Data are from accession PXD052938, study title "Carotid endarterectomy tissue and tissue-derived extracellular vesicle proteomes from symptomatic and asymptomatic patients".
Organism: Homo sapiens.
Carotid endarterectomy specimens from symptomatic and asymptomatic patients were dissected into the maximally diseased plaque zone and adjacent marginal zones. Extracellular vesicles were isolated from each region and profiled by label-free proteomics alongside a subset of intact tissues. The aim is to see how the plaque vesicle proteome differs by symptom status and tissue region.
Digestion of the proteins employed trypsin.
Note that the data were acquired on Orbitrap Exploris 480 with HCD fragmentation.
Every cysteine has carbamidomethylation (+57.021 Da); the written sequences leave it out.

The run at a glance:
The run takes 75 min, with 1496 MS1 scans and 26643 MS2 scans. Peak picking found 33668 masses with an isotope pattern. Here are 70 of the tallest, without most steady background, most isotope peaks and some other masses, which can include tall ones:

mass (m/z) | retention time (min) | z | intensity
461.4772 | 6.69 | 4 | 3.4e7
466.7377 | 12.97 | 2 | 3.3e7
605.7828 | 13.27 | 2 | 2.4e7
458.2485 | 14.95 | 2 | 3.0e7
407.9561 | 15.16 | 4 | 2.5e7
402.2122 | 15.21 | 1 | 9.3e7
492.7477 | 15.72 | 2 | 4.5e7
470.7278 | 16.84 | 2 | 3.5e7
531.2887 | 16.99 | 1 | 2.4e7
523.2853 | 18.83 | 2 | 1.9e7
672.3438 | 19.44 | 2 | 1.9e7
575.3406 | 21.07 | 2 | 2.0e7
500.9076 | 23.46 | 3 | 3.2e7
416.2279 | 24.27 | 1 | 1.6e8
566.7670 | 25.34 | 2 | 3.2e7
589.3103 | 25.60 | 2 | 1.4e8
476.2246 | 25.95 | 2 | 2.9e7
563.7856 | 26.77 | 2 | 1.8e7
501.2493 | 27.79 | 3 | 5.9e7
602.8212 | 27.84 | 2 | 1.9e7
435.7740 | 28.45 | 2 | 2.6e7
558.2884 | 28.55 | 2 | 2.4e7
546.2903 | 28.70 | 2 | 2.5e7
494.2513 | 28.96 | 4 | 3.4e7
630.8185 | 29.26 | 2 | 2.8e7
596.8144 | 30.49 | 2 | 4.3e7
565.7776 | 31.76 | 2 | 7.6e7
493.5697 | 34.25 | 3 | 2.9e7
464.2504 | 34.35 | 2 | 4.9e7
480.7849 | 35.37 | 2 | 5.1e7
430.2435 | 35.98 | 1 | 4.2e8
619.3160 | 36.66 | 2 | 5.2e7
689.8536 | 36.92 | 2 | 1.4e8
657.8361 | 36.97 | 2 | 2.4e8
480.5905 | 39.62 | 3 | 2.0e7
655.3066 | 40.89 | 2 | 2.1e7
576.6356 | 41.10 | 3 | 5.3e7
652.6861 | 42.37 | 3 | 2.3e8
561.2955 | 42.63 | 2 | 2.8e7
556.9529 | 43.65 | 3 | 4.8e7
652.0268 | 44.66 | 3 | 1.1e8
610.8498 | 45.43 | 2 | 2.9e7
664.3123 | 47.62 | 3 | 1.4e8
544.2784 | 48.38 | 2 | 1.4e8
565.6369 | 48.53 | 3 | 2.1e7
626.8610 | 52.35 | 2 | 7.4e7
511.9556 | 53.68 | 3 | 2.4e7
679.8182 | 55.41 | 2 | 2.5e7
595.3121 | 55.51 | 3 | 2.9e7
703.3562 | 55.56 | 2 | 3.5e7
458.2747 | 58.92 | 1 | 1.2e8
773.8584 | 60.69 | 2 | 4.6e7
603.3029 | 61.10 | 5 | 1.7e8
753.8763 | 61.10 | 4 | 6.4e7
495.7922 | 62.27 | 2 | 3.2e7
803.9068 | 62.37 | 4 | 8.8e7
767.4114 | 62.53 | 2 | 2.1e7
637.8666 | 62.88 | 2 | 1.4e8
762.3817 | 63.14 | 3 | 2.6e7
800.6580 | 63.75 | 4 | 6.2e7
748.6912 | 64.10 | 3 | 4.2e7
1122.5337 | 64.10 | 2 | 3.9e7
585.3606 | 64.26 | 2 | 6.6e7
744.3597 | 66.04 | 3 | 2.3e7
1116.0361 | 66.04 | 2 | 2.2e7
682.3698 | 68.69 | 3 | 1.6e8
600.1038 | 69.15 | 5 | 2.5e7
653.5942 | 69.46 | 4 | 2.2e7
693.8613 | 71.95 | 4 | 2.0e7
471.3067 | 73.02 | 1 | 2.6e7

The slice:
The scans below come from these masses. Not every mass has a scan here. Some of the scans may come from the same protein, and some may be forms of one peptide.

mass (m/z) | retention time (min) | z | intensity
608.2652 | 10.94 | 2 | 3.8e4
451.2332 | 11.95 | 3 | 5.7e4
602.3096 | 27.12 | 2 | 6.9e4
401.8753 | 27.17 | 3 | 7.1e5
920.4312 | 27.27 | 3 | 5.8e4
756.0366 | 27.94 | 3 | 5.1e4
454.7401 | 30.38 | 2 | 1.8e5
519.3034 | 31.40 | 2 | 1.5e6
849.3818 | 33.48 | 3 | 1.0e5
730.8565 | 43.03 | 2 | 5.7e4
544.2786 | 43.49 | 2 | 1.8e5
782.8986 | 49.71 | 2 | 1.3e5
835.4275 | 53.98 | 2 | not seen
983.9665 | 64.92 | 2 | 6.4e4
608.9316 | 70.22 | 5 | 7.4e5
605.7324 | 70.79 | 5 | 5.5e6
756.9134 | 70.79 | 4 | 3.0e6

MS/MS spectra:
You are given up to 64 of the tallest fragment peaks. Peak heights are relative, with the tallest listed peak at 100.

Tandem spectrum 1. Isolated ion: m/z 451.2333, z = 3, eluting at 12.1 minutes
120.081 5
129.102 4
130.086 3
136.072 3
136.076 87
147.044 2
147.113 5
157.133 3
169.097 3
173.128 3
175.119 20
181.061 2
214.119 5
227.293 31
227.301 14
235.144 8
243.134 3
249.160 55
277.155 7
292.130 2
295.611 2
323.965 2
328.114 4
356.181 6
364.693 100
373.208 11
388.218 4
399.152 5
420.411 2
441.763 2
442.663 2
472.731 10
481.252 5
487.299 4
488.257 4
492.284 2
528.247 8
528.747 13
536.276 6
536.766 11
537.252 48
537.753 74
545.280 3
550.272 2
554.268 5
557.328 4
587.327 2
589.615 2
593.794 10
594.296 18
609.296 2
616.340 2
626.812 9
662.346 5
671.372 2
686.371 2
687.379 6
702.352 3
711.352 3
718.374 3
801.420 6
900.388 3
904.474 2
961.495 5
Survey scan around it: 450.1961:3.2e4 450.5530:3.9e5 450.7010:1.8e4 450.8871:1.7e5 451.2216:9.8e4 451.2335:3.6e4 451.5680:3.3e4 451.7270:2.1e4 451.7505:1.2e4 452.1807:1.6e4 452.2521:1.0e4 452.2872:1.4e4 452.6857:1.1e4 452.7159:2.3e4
Proposed peptide: VYQGEITEREK
Confidence: 99%
Annotation:
120.081 5 none
129.102 4 y1-H2O+
130.086 3 y1-NH3+
136.072 3 none
136.076 87 Imm-Y
147.044 2 none
147.113 5 y1+
157.133 3 none
169.097 3 none
173.128 3 none
175.119 20 none
181.061 2 none
214.119 5 none
227.293 31 none
227.301 14 none
235.144 8 a2+
243.134 3 none
249.160 55 none
277.155 7 none
292.130 2 none
295.611 2 none
323.965 2 none
328.114 4 none
356.181 6 none
364.693 100 none
373.208 11 none
388.218 4 y6++
399.152 5 none
420.411 2 none
441.763 2 none
442.663 2 none
472.731 10 none
481.252 5 y8++
487.299 4 none
488.257 4 none
492.284 2 none
528.247 8 none
528.747 13 none
536.276 6 y9-H2O++
536.766 11 y9-NH3++
537.252 48 none
537.753 74 none
545.280 3 y9++
550.272 2 none
554.268 5 none
557.328 4 none
587.327 2 none
589.615 2 none
593.794 10 none
594.296 18 none
609.296 2 none
616.340 2 none
626.812 9 y10++
662.346 5 y5+
671.372 2 none
686.371 2 none
687.379 6 none
702.352 3 none
711.352 3 none
718.374 3 none
801.420 6 none
900.388 3 none
904.474 2 y7+
961.495 5 y8+

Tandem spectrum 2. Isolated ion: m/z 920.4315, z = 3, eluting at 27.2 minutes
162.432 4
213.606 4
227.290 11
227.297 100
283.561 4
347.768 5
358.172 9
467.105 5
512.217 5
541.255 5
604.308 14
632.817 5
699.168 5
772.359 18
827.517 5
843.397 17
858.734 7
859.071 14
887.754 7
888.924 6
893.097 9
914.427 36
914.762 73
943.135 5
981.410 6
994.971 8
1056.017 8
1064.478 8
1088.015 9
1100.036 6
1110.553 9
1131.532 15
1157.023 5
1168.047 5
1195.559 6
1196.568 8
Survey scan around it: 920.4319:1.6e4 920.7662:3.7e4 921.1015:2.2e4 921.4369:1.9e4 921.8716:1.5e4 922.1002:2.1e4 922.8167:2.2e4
Proposed peptide: QGPSGASGERGPP[Oxidation]GPM[Oxidation]GPPGLAGPP[Oxidation]GESGR
Confidence: 25%
Next best: QGPSGASGERGPP[Oxidation]GP[Oxidation]MGPPGLAGPP[Oxidation]GESGR - 10%
Annotation, assuming the first:
162.432 4 none
213.606 4 none
227.290 11 none
227.297 100 none
283.561 4 none
347.768 5 none
358.172 9 y7++
467.105 5 none
512.217 5 int PP[Oxidation]GPM[Oxidation]
541.255 5 b12++
604.308 14 y13++
632.817 5 y14++
699.168 5 none
772.359 18 y8+
827.517 5 none
843.397 17 y9+
858.734 7 y28+++
859.071 14 y28+++ M+1
887.754 7 none
888.924 6 none
893.097 9 none
914.427 36 p-H2O+++
914.762 73 p-NH3+++
943.135 5 none
981.410 6 none
994.971 8 none
1056.017 8 y23-CH4SO++
1064.478 8 b12-NH3+
1088.015 9 y23++
1100.036 6 none
1110.553 9 y12+
1131.532 15 y24++
1157.023 5 none
1168.047 5 none
1195.559 6 y26++
1196.568 8 none

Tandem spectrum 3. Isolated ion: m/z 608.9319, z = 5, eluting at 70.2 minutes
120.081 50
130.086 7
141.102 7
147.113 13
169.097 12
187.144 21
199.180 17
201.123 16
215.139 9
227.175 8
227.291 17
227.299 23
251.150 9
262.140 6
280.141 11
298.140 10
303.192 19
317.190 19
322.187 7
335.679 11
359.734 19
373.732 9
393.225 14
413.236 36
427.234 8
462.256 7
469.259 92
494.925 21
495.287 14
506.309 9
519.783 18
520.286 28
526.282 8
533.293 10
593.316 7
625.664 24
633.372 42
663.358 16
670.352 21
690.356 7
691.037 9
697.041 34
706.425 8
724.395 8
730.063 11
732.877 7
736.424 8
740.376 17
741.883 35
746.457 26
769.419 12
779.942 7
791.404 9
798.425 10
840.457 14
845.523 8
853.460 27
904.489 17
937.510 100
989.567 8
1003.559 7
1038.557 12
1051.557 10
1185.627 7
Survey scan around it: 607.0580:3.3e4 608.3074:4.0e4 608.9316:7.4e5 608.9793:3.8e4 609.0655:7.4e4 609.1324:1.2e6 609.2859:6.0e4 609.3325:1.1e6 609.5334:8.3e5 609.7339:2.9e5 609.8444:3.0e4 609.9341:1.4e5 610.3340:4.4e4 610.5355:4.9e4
Proposed peptide: LLSH[Oxidation]CLLVTLAAHLPAEFTPAVHASLDK
Confidence: 70%
Annotation:
120.081 50 Imm-F
130.086 7 y1-NH3+
141.102 7 int PA-CO
147.113 13 y1+
169.097 12 int PA
187.144 21 int TL-CO
199.180 17 a2+
201.123 16 int LS
215.139 9 int TL
227.175 8 b2+
227.291 17 none
227.299 23 none
251.150 9 int HL
262.140 6 y2+
280.141 11 int AAH
298.140 10 int PAE
303.192 19 none
317.190 19 none
322.187 7 int AHL
335.679 11 y6++
359.734 19 none
373.732 9 none
393.225 14 int LAAH
413.236 36 none
427.234 8 b7++
462.256 7 y4+
469.259 92 y9++
494.925 21 y14+++
495.287 14 none
506.309 9 none
519.783 18 y10++
520.286 28 none
526.282 8 none
533.293 10 y5+
593.316 7 y11++
625.664 24 y18+++
633.372 42 none
663.358 16 y19+++
670.352 21 y6+
690.356 7 none
691.037 9 none
697.041 34 y20+++
706.425 8 none
724.395 8 none
730.063 11 y21+++
732.877 7 y14-H2O++
736.424 8 none
740.376 17 b6+
741.883 35 y14++
746.457 26 none
769.419 12 y7+
779.942 7 b14++
791.404 9 none
798.425 10 y15++
840.457 14 y8+
845.523 8 none
853.460 27 b7+
904.489 17 none
937.510 100 y9+
989.567 8 none
1003.559 7 none
1038.557 12 y10+
1051.557 10 none
1185.627 7 y11+

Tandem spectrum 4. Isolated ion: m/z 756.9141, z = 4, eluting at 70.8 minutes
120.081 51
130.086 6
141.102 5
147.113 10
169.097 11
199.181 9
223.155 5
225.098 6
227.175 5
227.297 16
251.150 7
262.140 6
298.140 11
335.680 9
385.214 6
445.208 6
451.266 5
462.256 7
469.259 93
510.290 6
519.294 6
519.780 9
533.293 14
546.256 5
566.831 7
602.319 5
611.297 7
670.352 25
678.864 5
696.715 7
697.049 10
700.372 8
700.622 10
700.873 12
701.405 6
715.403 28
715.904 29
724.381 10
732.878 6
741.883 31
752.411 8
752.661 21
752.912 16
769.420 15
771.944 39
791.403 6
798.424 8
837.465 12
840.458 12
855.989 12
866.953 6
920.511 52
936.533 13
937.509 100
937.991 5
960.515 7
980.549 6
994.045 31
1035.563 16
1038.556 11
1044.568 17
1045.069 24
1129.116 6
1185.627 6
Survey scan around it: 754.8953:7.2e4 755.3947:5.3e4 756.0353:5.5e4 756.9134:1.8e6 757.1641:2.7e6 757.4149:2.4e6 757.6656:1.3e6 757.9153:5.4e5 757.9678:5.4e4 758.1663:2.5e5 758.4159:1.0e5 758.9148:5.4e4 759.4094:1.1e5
Proposed peptide: LLSHCLLVTLAAHLPAEFTPAVHASLDK
Confidence: 99%
Annotation:
120.081 51 Imm-F
130.086 6 y1-NH3+
141.102 5 int PA-CO
147.113 10 y1+
169.097 11 int PA
199.181 9 a2+
223.155 5 int HL-CO
225.098 6 int SH
227.175 5 b2+
227.297 16 none
251.150 7 int HL
262.140 6 y2+
298.140 11 int PAE
335.680 9 y6++
385.214 6 y7++
445.208 6 int PAEF
451.266 5 b4+
462.256 7 y4+
469.259 93 y9++
510.290 6 b9-H2O++
519.294 6 b9++
519.780 9 y10++
533.293 14 y5+
546.256 5 int PAEFT
566.831 7 b10-H2O++
602.319 5 none
611.297 7 b5+
670.352 25 y6+
678.864 5 none
696.715 7 b19+++
697.049 10 b19+++ M+1
700.372 8 y26++++
700.622 10 y26++++ M+1
700.873 12 y26++++ M+2
701.405 6 none
715.403 28 b13++
715.904 29 b13++ M+1
724.381 10 b6+
732.878 6 y14-H2O++
741.883 31 y14++
752.411 8 p-H2O++++
752.661 21 p-NH3++++
752.912 16 p-NH3++++ M+1
769.420 15 y7+
771.944 39 b14++
791.403 6 none
798.424 8 y15++
837.465 12 b7+
840.458 12 y8+
855.989 12 b16++
866.953 6 y16++
920.511 52 b17++
936.533 13 b8+
937.509 100 y9+
937.991 5 y18++
960.515 7 none
980.549 6 none
994.045 31 b18++
1035.563 16 b19-H2O++
1038.556 11 y10+
1044.568 17 b19++
1045.069 24 b19++ M+1
1129.116 6 none
1185.627 6 y11+

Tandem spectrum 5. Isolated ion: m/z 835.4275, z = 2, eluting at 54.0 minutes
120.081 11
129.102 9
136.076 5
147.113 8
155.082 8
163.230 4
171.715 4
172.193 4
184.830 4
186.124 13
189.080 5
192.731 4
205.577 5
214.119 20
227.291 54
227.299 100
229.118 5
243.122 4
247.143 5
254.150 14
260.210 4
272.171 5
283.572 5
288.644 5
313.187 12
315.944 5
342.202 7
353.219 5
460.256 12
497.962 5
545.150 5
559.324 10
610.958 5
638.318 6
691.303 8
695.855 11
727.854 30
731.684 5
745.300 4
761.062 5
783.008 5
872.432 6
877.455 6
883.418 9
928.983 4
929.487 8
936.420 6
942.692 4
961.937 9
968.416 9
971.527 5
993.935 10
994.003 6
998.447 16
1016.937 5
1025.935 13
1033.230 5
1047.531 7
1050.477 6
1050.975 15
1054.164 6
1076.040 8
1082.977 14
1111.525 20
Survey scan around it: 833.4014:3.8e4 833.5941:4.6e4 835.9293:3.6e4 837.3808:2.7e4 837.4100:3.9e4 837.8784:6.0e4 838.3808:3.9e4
Proposed peptide: NVVFVLDSSASM[Oxidation]VGTK
Confidence: 99%
Annotation:
120.081 11 Imm-F
129.102 9 y1-H2O+
136.076 5 none
147.113 8 y1+
155.082 8 none
163.230 4 none
171.715 4 none
172.193 4 none
184.830 4 none
186.124 13 a2+
189.080 5 none
192.731 4 none
205.577 5 none
214.119 20 b2+
227.291 54 none
227.299 100 none
229.118 5 none
243.122 4 none
247.143 5 none
254.150 14 none
260.210 4 none
272.171 5 none
283.572 5 none
288.644 5 none
313.187 12 b3+
315.944 5 none
342.202 7 none
353.219 5 none
460.256 12 b4+
497.962 5 none
545.150 5 none
559.324 10 b5+
610.958 5 none
638.318 6 y6+
691.303 8 none
695.855 11 none
727.854 30 none
731.684 5 none
745.300 4 none
761.062 5 none
783.008 5 none
872.432 6 none
877.455 6 none
883.418 9 y9+
928.983 4 none
929.487 8 none
936.420 6 none
942.692 4 none
961.937 9 none
968.416 9 none
971.527 5 none
993.935 10 none
994.003 6 none
998.447 16 y10+
1016.937 5 none
1025.935 13 none
1033.230 5 none
1047.531 7 y11-CH4SO+
1050.477 6 none
1050.975 15 none
1054.164 6 none
1076.040 8 none
1082.977 14 none
1111.525 20 y11+

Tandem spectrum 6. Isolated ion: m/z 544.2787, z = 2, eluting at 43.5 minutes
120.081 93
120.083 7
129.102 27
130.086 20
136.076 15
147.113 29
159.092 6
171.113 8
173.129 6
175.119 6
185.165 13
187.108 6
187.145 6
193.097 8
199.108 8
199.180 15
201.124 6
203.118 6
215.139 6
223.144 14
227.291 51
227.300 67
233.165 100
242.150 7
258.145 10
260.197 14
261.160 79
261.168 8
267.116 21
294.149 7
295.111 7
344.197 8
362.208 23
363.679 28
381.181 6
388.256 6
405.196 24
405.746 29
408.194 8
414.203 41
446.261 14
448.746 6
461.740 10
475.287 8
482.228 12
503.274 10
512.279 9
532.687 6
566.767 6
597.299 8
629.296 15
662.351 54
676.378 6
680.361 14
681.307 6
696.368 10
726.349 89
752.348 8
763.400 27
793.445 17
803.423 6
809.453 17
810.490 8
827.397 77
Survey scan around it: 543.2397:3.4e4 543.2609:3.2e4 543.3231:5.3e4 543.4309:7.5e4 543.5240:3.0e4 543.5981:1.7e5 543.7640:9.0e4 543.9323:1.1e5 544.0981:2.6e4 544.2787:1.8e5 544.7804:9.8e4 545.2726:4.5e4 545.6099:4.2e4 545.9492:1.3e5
Proposed peptide: FLTPFTSM[Oxidation]K
Confidence: 99%
Annotation:
120.081 93 Imm-F
120.083 7 none
129.102 27 y1-H2O+
130.086 20 y1-NH3+
136.076 15 none
147.113 29 y1+
159.092 6 none
171.113 8 int TP-CO
173.129 6 none
175.119 6 none
185.165 13 none
187.108 6 none
187.145 6 int LT-CO
193.097 8 none
199.108 8 int TP
199.180 15 none
201.124 6 none
203.118 6 none
215.139 6 int LT
223.144 14 none
227.291 51 none
227.300 67 none
233.165 100 a2+
242.150 7 none
258.145 10 none
260.197 14 none
261.160 79 b2+
261.168 8 none
267.116 21 none
294.149 7 y2+
295.111 7 none
344.197 8 b3-H2O+
362.208 23 b3+
363.679 28 y6++
381.181 6 y3+
388.256 6 none
405.196 24 y7-H2O++
405.746 29 none
408.194 8 none
414.203 41 y7++
446.261 14 none
448.746 6 none
461.740 10 y8-H2O++
475.287 8 none
482.228 12 y4+
503.274 10 none
512.279 9 p-CH4SO++
532.687 6 none
566.767 6 none
597.299 8 none
629.296 15 y5+
662.351 54 y6-CH4SO+
676.378 6 none
680.361 14 none
681.307 6 none
696.368 10 none
726.349 89 y6+
752.348 8 none
763.400 27 y7-CH4SO+
793.445 17 none
803.423 6 none
809.453 17 none
810.490 8 none
827.397 77 y7+

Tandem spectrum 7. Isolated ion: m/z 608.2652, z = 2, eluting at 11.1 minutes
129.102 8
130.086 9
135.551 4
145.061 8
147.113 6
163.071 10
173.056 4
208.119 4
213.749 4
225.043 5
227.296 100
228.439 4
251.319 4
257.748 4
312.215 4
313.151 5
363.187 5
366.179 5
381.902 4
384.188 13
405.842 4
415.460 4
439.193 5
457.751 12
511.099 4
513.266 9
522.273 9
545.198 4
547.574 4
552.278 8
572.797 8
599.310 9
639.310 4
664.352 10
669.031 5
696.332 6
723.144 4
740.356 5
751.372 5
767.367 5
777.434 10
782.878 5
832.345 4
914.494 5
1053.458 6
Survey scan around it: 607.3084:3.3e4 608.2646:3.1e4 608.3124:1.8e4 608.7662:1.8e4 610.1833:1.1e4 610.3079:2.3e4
Proposed peptide: APNTPASGANGDGS
Confidence: 90%
Annotation:
129.102 8 none
130.086 9 none
135.551 4 none
145.061 8 y2-H2O+
147.113 6 none
163.071 10 y2+
173.056 4 none
208.119 4 none
213.749 4 none
225.043 5 none
227.296 100 none
228.439 4 none
251.319 4 none
257.748 4 none
312.215 4 none
313.151 5 none
363.187 5 none
366.179 5 b4-H2O+
381.902 4 none
384.188 13 b4+
405.842 4 none
415.460 4 none
439.193 5 none
457.751 12 none
511.099 4 none
513.266 9 none
522.273 9 none
545.198 4 none
547.574 4 none
552.278 8 b6+
572.797 8 none
599.310 9 none
639.310 4 b7+
664.352 10 none
669.031 5 none
696.332 6 b8+
723.144 4 none
740.356 5 none
751.372 5 none
767.367 5 b9+
777.434 10 none
782.878 5 none
832.345 4 y10+
914.494 5 none
1053.458 6 b12+

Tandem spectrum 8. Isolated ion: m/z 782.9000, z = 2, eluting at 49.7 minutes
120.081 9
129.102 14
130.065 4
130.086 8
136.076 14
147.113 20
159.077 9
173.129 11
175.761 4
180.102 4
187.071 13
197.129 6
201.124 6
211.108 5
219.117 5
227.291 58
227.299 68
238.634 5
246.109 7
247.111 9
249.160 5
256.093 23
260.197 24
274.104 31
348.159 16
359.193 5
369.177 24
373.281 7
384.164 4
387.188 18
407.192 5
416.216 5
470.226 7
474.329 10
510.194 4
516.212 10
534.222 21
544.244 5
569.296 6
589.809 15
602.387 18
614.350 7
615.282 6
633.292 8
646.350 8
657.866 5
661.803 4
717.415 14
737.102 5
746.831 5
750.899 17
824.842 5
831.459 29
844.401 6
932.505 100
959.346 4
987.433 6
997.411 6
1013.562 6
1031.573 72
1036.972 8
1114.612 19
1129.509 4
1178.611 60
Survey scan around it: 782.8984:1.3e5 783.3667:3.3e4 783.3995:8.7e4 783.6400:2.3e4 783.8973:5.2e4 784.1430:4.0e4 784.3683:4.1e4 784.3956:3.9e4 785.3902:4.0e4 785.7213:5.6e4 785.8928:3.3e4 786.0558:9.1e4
Proposed peptide: DASLM[Oxidation]VTNDGATILK
Confidence: 99%
Annotation:
120.081 9 none
129.102 14 y1-H2O+
130.065 4 none
130.086 8 y1-NH3+
136.076 14 none
147.113 20 y1+
159.077 9 a2+
173.129 11 int SL-CO
175.761 4 none
180.102 4 none
187.071 13 b2+
197.129 6 none
201.124 6 int SL
211.108 5 none
219.117 5 int M[Oxidation]V-CO
227.291 58 none
227.299 68 none
238.634 5 none
246.109 7 a3+
247.111 9 int M[Oxidation]V
249.160 5 none
256.093 23 b3-H2O+
260.197 24 y2+
274.104 31 b3+
348.159 16 int SLM[Oxidation]
359.193 5 a4+
369.177 24 b4-H2O+
373.281 7 y3+
384.164 4 none
387.188 18 b4+
407.192 5 none
416.216 5 none
470.226 7 b5-CH4SO+
474.329 10 y4+
510.194 4 none
516.212 10 b5-H2O+
534.222 21 b5+
544.244 5 none
569.296 6 b6-CH4SO+
589.809 15 y11++
602.387 18 y6+
614.350 7 y12-CH4SO++
615.282 6 b6-H2O+
633.292 8 b6+
646.350 8 y12++
657.866 5 none
661.803 4 none
717.415 14 y7+
737.102 5 none
746.831 5 none
750.899 17 p-CH4SO++
824.842 5 none
831.459 29 y8+
844.401 6 none
932.505 100 y9+
959.346 4 none
987.433 6 none
997.411 6 none
1013.562 6 y10-H2O+
1031.573 72 y10+
1036.972 8 none
1114.612 19 y11-CH4SO+
1129.509 4 none
1178.611 60 y11+

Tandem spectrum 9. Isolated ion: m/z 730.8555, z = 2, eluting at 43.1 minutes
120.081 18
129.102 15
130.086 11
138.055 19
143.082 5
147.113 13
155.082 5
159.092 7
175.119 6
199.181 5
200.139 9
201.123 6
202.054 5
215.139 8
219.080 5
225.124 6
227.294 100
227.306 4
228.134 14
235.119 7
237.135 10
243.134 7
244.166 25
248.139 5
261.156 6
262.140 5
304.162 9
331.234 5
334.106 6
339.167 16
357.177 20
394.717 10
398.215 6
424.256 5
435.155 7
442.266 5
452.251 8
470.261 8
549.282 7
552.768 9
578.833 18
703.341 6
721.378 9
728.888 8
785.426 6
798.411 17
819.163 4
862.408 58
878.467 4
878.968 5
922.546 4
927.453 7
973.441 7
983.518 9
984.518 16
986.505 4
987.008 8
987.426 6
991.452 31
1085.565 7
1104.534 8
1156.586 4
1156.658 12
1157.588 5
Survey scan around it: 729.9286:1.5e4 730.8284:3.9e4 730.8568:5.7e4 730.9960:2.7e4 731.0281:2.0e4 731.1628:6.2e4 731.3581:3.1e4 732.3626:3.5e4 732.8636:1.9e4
Proposed peptide: ELNIEPTDLM[Oxidation]NR
Confidence: 99%
Annotation:
120.081 18 none
129.102 15 none
130.086 11 none
138.055 19 none
143.082 5 none
147.113 13 none
155.082 5 none
159.092 7 none
175.119 6 y1+
199.181 5 none
200.139 9 none
201.123 6 none
202.054 5 none
215.139 8 a2+
219.080 5 none
225.124 6 b2-H2O+
227.294 100 none
227.306 4 none
228.134 14 none
235.119 7 none
237.135 10 none
243.134 7 b2+
244.166 25 none
248.139 5 none
261.156 6 none
262.140 5 none
304.162 9 none
331.234 5 none
334.106 6 none
339.167 16 b3-H2O+
357.177 20 b3+
394.717 10 none
398.215 6 none
424.256 5 none
435.155 7 none
442.266 5 a4+
452.251 8 b4-H2O+
470.261 8 b4+
549.282 7 y4+
552.768 9 y9++
578.833 18 none
703.341 6 none
721.378 9 none
728.888 8 none
785.426 6 none
798.411 17 y7-CH4SO+
819.163 4 none
862.408 58 y7+
878.467 4 none
878.968 5 none
922.546 4 none
927.453 7 y8-CH4SO+
973.441 7 y8-H2O+
983.518 9 none
984.518 16 none
986.505 4 none
987.008 8 none
987.426 6 none
991.452 31 y8+
1085.565 7 none
1104.534 8 y9+
1156.586 4 none
1156.658 12 none
1157.588 5 none
Likely also present: AM[Oxidation]DTWLNADPHNVVVLHNK (3+), giving 147.113 -> y1+ | 219.080 -> b2+ | 261.156 -> y2+ | 334.106 -> b3+ | 398.215 -> y3+ | 435.155 -> b4+ | 922.546 -> y8+ | 1156.658 -> y10+

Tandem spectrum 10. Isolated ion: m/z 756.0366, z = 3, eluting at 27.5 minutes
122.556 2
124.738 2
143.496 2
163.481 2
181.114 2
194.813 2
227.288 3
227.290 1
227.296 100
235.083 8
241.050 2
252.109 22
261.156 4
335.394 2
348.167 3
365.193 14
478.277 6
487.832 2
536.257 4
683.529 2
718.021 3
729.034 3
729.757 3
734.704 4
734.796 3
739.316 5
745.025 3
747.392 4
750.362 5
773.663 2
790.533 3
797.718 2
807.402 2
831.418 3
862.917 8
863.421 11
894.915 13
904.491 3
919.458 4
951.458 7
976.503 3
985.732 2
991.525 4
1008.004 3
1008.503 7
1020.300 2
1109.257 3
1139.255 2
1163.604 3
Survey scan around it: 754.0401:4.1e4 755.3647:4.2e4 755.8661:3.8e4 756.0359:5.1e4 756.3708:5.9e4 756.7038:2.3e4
Proposed peptide: NHILPPM[Oxidation]DHSTISLQM[Oxidation]GTNK
Confidence: 90%
Annotation:
122.556 2 none
124.738 2 none
143.496 2 none
163.481 2 none
181.114 2 none
194.813 2 none
227.288 3 none
227.290 1 none
227.296 100 none
235.083 8 b2-NH3+
241.050 2 none
252.109 22 b2+
261.156 4 y2+
335.394 2 none
348.167 3 b3-NH3+
365.193 14 b3+
478.277 6 b4+
487.832 2 none
536.257 4 b9++
683.529 2 none
718.021 3 y19+++
729.034 3 none
729.757 3 none
734.704 4 p-CH4SO+++
734.796 3 none
739.316 5 none
745.025 3 none
747.392 4 none
750.362 5 p-NH3+++
773.663 2 none
790.533 3 none
797.718 2 none
807.402 2 y7+
831.418 3 none
862.917 8 y16-CH4SO++
863.421 11 y16-CH4SO++ M+1
894.915 13 y16++
904.491 3 none
919.458 4 y17-CH4SO++
951.458 7 y17++
976.503 3 none
985.732 2 none
991.525 4 none
1008.004 3 y18++
1008.503 7 none
1020.300 2 none
1109.257 3 none
1139.255 2 none
1163.604 3 none

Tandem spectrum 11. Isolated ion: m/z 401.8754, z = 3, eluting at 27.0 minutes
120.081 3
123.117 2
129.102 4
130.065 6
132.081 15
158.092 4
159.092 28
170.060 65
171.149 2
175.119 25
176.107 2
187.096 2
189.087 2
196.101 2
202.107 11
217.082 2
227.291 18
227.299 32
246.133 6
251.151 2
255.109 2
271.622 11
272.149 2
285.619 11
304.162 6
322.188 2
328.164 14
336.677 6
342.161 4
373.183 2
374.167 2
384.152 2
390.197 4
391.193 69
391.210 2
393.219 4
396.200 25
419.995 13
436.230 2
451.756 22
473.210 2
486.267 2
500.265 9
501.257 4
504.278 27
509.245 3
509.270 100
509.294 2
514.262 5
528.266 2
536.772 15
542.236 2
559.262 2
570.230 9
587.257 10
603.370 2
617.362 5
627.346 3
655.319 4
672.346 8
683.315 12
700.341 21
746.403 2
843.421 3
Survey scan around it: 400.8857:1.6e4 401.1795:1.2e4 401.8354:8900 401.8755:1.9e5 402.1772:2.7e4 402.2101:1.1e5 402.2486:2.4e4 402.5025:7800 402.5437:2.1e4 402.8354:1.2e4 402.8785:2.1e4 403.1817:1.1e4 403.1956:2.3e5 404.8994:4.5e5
Proposed peptide: WDRELISER
Confidence: 99%
Annotation:
120.081 3 none
123.117 2 none
129.102 4 none
130.065 6 none
132.081 15 none
158.092 4 y1-NH3+
159.092 28 Imm-W
170.060 65 none
171.149 2 none
175.119 25 y1+
176.107 2 none
187.096 2 y3-H2O++
189.087 2 int SE-CO
196.101 2 y3++
202.107 11 none
217.082 2 int SE
227.291 18 none
227.299 32 none
246.133 6 none
251.151 2 none
255.109 2 none
271.622 11 none
272.149 2 none
285.619 11 b4-NH3++
304.162 6 y2+
322.188 2 none
328.164 14 none
336.677 6 none
342.161 4 b5-NH3++
373.183 2 y3-H2O+
374.167 2 y3-NH3+
384.152 2 none
390.197 4 none
391.193 69 y3+
391.210 2 none
393.219 4 none
396.200 25 p-NH3+++
419.995 13 none
436.230 2 none
451.756 22 y7++
473.210 2 none
486.267 2 y4-H2O+
500.265 9 y8-H2O++
501.257 4 none
504.278 27 y4+
509.245 3 none
509.270 100 y8++
509.294 2 none
514.262 5 int DREL
528.266 2 none
536.772 15 none
542.236 2 none
559.262 2 a4+
570.230 9 b4-NH3+
587.257 10 b4+
603.370 2 none
617.362 5 y5+
627.346 3 none
655.319 4 none
672.346 8 a5+
683.315 12 b5-NH3+
700.341 21 b5+
746.403 2 y6+
843.421 3 none

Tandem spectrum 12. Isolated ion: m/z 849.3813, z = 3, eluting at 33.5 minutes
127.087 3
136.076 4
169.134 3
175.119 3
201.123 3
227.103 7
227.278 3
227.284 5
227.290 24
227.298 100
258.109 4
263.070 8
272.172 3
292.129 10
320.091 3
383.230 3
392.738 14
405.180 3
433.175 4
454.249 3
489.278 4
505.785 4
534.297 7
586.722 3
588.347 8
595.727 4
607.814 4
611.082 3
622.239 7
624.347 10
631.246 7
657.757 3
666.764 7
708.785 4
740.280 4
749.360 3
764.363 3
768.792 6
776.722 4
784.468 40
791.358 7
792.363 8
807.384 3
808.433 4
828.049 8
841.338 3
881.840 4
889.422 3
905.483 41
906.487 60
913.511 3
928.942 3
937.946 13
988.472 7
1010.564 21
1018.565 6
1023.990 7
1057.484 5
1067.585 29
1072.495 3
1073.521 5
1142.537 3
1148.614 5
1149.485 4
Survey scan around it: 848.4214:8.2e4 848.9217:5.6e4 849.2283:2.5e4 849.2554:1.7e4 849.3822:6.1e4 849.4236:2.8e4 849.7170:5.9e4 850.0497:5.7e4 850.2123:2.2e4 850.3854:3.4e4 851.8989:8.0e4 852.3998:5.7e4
Proposed peptide: M[Oxidation]DGLEEAHGMSAAM[Dioxidation]GPEPVVQSVR
Confidence: 25%
Next best: M[Oxidation]DGLEEAHGM[Dioxidation]SAAMGPEPVVQSVR - 10%
Annotation, assuming the first:
127.087 3 none
136.076 4 none
169.134 3 none
175.119 3 y1+
201.123 3 none
227.103 7 none
227.278 3 none
227.284 5 none
227.290 24 none
227.298 100 none
258.109 4 none
263.070 8 b2+
272.172 3 none
292.129 10 none
320.091 3 b3+
383.230 3 none
392.738 14 y7++
405.180 3 a4+
433.175 4 b4+
454.249 3 none
489.278 4 y4+
505.785 4 y9++
534.297 7 y10++
586.722 3 none
588.347 8 y5+
595.727 4 none
607.814 4 none
611.082 3 none
622.239 7 none
624.347 10 none
631.246 7 none
657.757 3 none
666.764 7 none
708.785 4 none
740.280 4 b14++
749.360 3 none
764.363 3 none
768.792 6 b15++
776.722 4 none
784.468 40 y7+
791.358 7 none
792.363 8 none
807.384 3 none
808.433 4 none
828.049 8 p-CH4SO+++
841.338 3 none
881.840 4 b17++
889.422 3 none
905.483 41 none
906.487 60 none
913.511 3 y8+
928.942 3 none
937.946 13 none
988.472 7 none
1010.564 21 y9+
1018.565 6 none
1023.990 7 none
1057.484 5 y20++
1067.585 29 y10+
1072.495 3 none
1073.521 5 none
1142.537 3 y22++
1148.614 5 none
1149.485 4 none

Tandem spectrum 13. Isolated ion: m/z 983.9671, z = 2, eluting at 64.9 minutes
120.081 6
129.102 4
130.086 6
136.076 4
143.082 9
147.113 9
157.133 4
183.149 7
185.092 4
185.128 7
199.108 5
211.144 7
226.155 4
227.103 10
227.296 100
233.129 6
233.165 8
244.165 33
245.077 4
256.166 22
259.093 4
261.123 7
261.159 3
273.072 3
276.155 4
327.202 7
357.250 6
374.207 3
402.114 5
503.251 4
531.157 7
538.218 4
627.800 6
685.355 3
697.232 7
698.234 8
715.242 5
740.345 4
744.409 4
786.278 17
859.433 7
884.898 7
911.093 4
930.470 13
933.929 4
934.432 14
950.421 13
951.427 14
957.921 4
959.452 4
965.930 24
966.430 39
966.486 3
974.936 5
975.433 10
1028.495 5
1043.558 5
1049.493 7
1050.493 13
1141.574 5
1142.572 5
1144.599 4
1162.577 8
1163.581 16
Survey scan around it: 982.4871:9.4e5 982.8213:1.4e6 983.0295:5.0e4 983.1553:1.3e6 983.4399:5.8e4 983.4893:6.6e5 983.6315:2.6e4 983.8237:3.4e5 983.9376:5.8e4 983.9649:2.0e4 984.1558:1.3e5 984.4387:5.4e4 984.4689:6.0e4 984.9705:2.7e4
Proposed peptide: FLDGNEM[Oxidation]TLADCNLLPK
Confidence: 99%
Annotation:
120.081 6 Imm-F
129.102 4 y1-H2O+
130.086 6 y1-NH3+
136.076 4 none
143.082 9 none
147.113 9 y1+
157.133 4 none
183.149 7 none
185.092 4 none
185.128 7 none
199.108 5 none
211.144 7 none
226.155 4 y2-H2O+
227.103 10 none
227.296 100 none
233.129 6 none
233.165 8 a2+
244.165 33 y2+
245.077 4 none
256.166 22 none
259.093 4 none
261.123 7 none
261.159 3 b2+
273.072 3 none
276.155 4 none
327.202 7 none
357.250 6 y3+
374.207 3 none
402.114 5 none
503.251 4 none
531.157 7 none
538.218 4 none
627.800 6 none
685.355 3 none
697.232 7 none
698.234 8 none
715.242 5 none
740.345 4 none
744.409 4 y6+
786.278 17 none
859.433 7 y7+
884.898 7 none
911.093 4 none
930.470 13 y8+
933.929 4 none
934.432 14 none
950.421 13 none
951.427 14 none
957.921 4 none
959.452 4 none
965.930 24 none
966.430 39 none
966.486 3 none
974.936 5 none
975.433 10 none
1028.495 5 none
1043.558 5 y9+
1049.493 7 none
1050.493 13 none
1141.574 5 none
1142.572 5 none
1144.599 4 y10+
1162.577 8 none
1163.581 16 none

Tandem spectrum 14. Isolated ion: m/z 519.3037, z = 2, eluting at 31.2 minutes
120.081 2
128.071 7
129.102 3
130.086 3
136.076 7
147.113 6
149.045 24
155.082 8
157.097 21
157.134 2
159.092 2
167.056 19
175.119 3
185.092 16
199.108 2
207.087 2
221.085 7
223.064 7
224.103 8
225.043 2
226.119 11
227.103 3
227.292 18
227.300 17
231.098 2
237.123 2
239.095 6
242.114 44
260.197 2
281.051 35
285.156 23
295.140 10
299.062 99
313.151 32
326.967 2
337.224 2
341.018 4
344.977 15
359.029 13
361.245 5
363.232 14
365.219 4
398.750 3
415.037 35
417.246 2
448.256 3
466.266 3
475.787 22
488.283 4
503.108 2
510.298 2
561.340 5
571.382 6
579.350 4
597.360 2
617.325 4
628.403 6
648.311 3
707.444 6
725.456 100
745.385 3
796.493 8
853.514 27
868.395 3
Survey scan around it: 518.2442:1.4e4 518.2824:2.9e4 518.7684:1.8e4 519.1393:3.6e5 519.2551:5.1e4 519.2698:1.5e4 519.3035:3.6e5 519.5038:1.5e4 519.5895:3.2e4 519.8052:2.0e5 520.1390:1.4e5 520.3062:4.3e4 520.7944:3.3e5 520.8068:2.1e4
Proposed peptide: SPGAPGPLTLK
Confidence: 99%
Annotation:
120.081 2 none
128.071 7 none
129.102 3 y1-H2O+
130.086 3 y1-NH3+
136.076 7 none
147.113 6 y1+
149.045 24 none
155.082 8 int PG
157.097 21 a2+
157.134 2 none
159.092 2 none
167.056 19 none
175.119 3 none
185.092 16 b2+
199.108 2 none
207.087 2 none
221.085 7 none
223.064 7 none
224.103 8 b3-H2O+
225.043 2 none
226.119 11 int PGA
227.103 3 none
227.292 18 none
227.300 17 none
231.098 2 none
237.123 2 none
239.095 6 none
242.114 44 b3+
260.197 2 y2+
281.051 35 none
285.156 23 a4+
295.140 10 b4-H2O+
299.062 99 none
313.151 32 b4+
326.967 2 none
337.224 2 none
341.018 4 none
344.977 15 none
359.029 13 none
361.245 5 y3+
363.232 14 y7++
365.219 4 int PGPL
398.750 3 y8++
415.037 35 none
417.246 2 none
448.256 3 none
466.266 3 int PGPLT
475.787 22 y10++
488.283 4 none
503.108 2 none
510.298 2 p-H2O++
561.340 5 none
571.382 6 y5+
579.350 4 int PGPLTL
597.360 2 none
617.325 4 none
628.403 6 y6+
648.311 3 none
707.444 6 y7-H2O+
725.456 100 y7+
745.385 3 none
796.493 8 y8+
853.514 27 y9+
868.395 3 none

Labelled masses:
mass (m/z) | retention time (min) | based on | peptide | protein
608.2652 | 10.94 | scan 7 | APNTPASGANGDGS | Protease 1 (P15636) of Achromobacter lyticus, a contaminant
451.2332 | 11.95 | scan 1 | VYQGEITEREK | ITIH5
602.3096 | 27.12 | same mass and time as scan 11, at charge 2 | WDRELISER | HPX
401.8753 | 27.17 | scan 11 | WDRELISER | HPX
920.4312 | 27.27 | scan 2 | QGPSGASGERGPP[Oxidation]GPM[Oxidation]GPPGLAGPP[Oxidation]GESGR (only a guess) | COL1A1, if the peptide is right
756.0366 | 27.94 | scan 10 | NHILPPM[Oxidation]DHSTISLQM[Oxidation]GTNK | CNN2
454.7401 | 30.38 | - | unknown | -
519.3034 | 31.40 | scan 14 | SPGAPGPLTLK | ZYX
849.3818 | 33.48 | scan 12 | M[Oxidation]DGLEEAHGMSAAM[Dioxidation]GPEPVVQSVR (only a guess) | ITIH5, if the peptide is right
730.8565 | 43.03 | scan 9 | ELNIEPTDLM[Oxidation]NR | PDE5A
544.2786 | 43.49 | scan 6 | FLTPFTSM[Oxidation]K | ITIH5
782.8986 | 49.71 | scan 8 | DASLM[Oxidation]VTNDGATILK | CCT2
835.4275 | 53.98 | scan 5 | NVVFVLDSSASM[Oxidation]VGTK | ITIH5
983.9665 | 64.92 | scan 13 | FLDGNEM[Oxidation]TLADCNLLPK | CLIC4
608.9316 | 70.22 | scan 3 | LLSH[Oxidation]CLLVTLAAHLPAEFTPAVHASLDK (uncertain) | HBA1 (or a close relative), if the peptide is right
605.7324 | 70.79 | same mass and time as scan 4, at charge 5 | LLSHCLLVTLAAHLPAEFTPAVHASLDK | HBA1 (or a close relative)
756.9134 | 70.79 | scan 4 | LLSHCLLVTLAAHLPAEFTPAVHASLDK | HBA1 (or a close relative)

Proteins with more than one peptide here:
- Scans 1, 5 and 6: 3 peptides of Inter-alpha-trypsin inhibitor heavy chain H5 (ITIH5, Q86UX2). These scans cover residues 106-116, 295-310 and 614-622 of its 942 residues. Scan 12 may belong here too.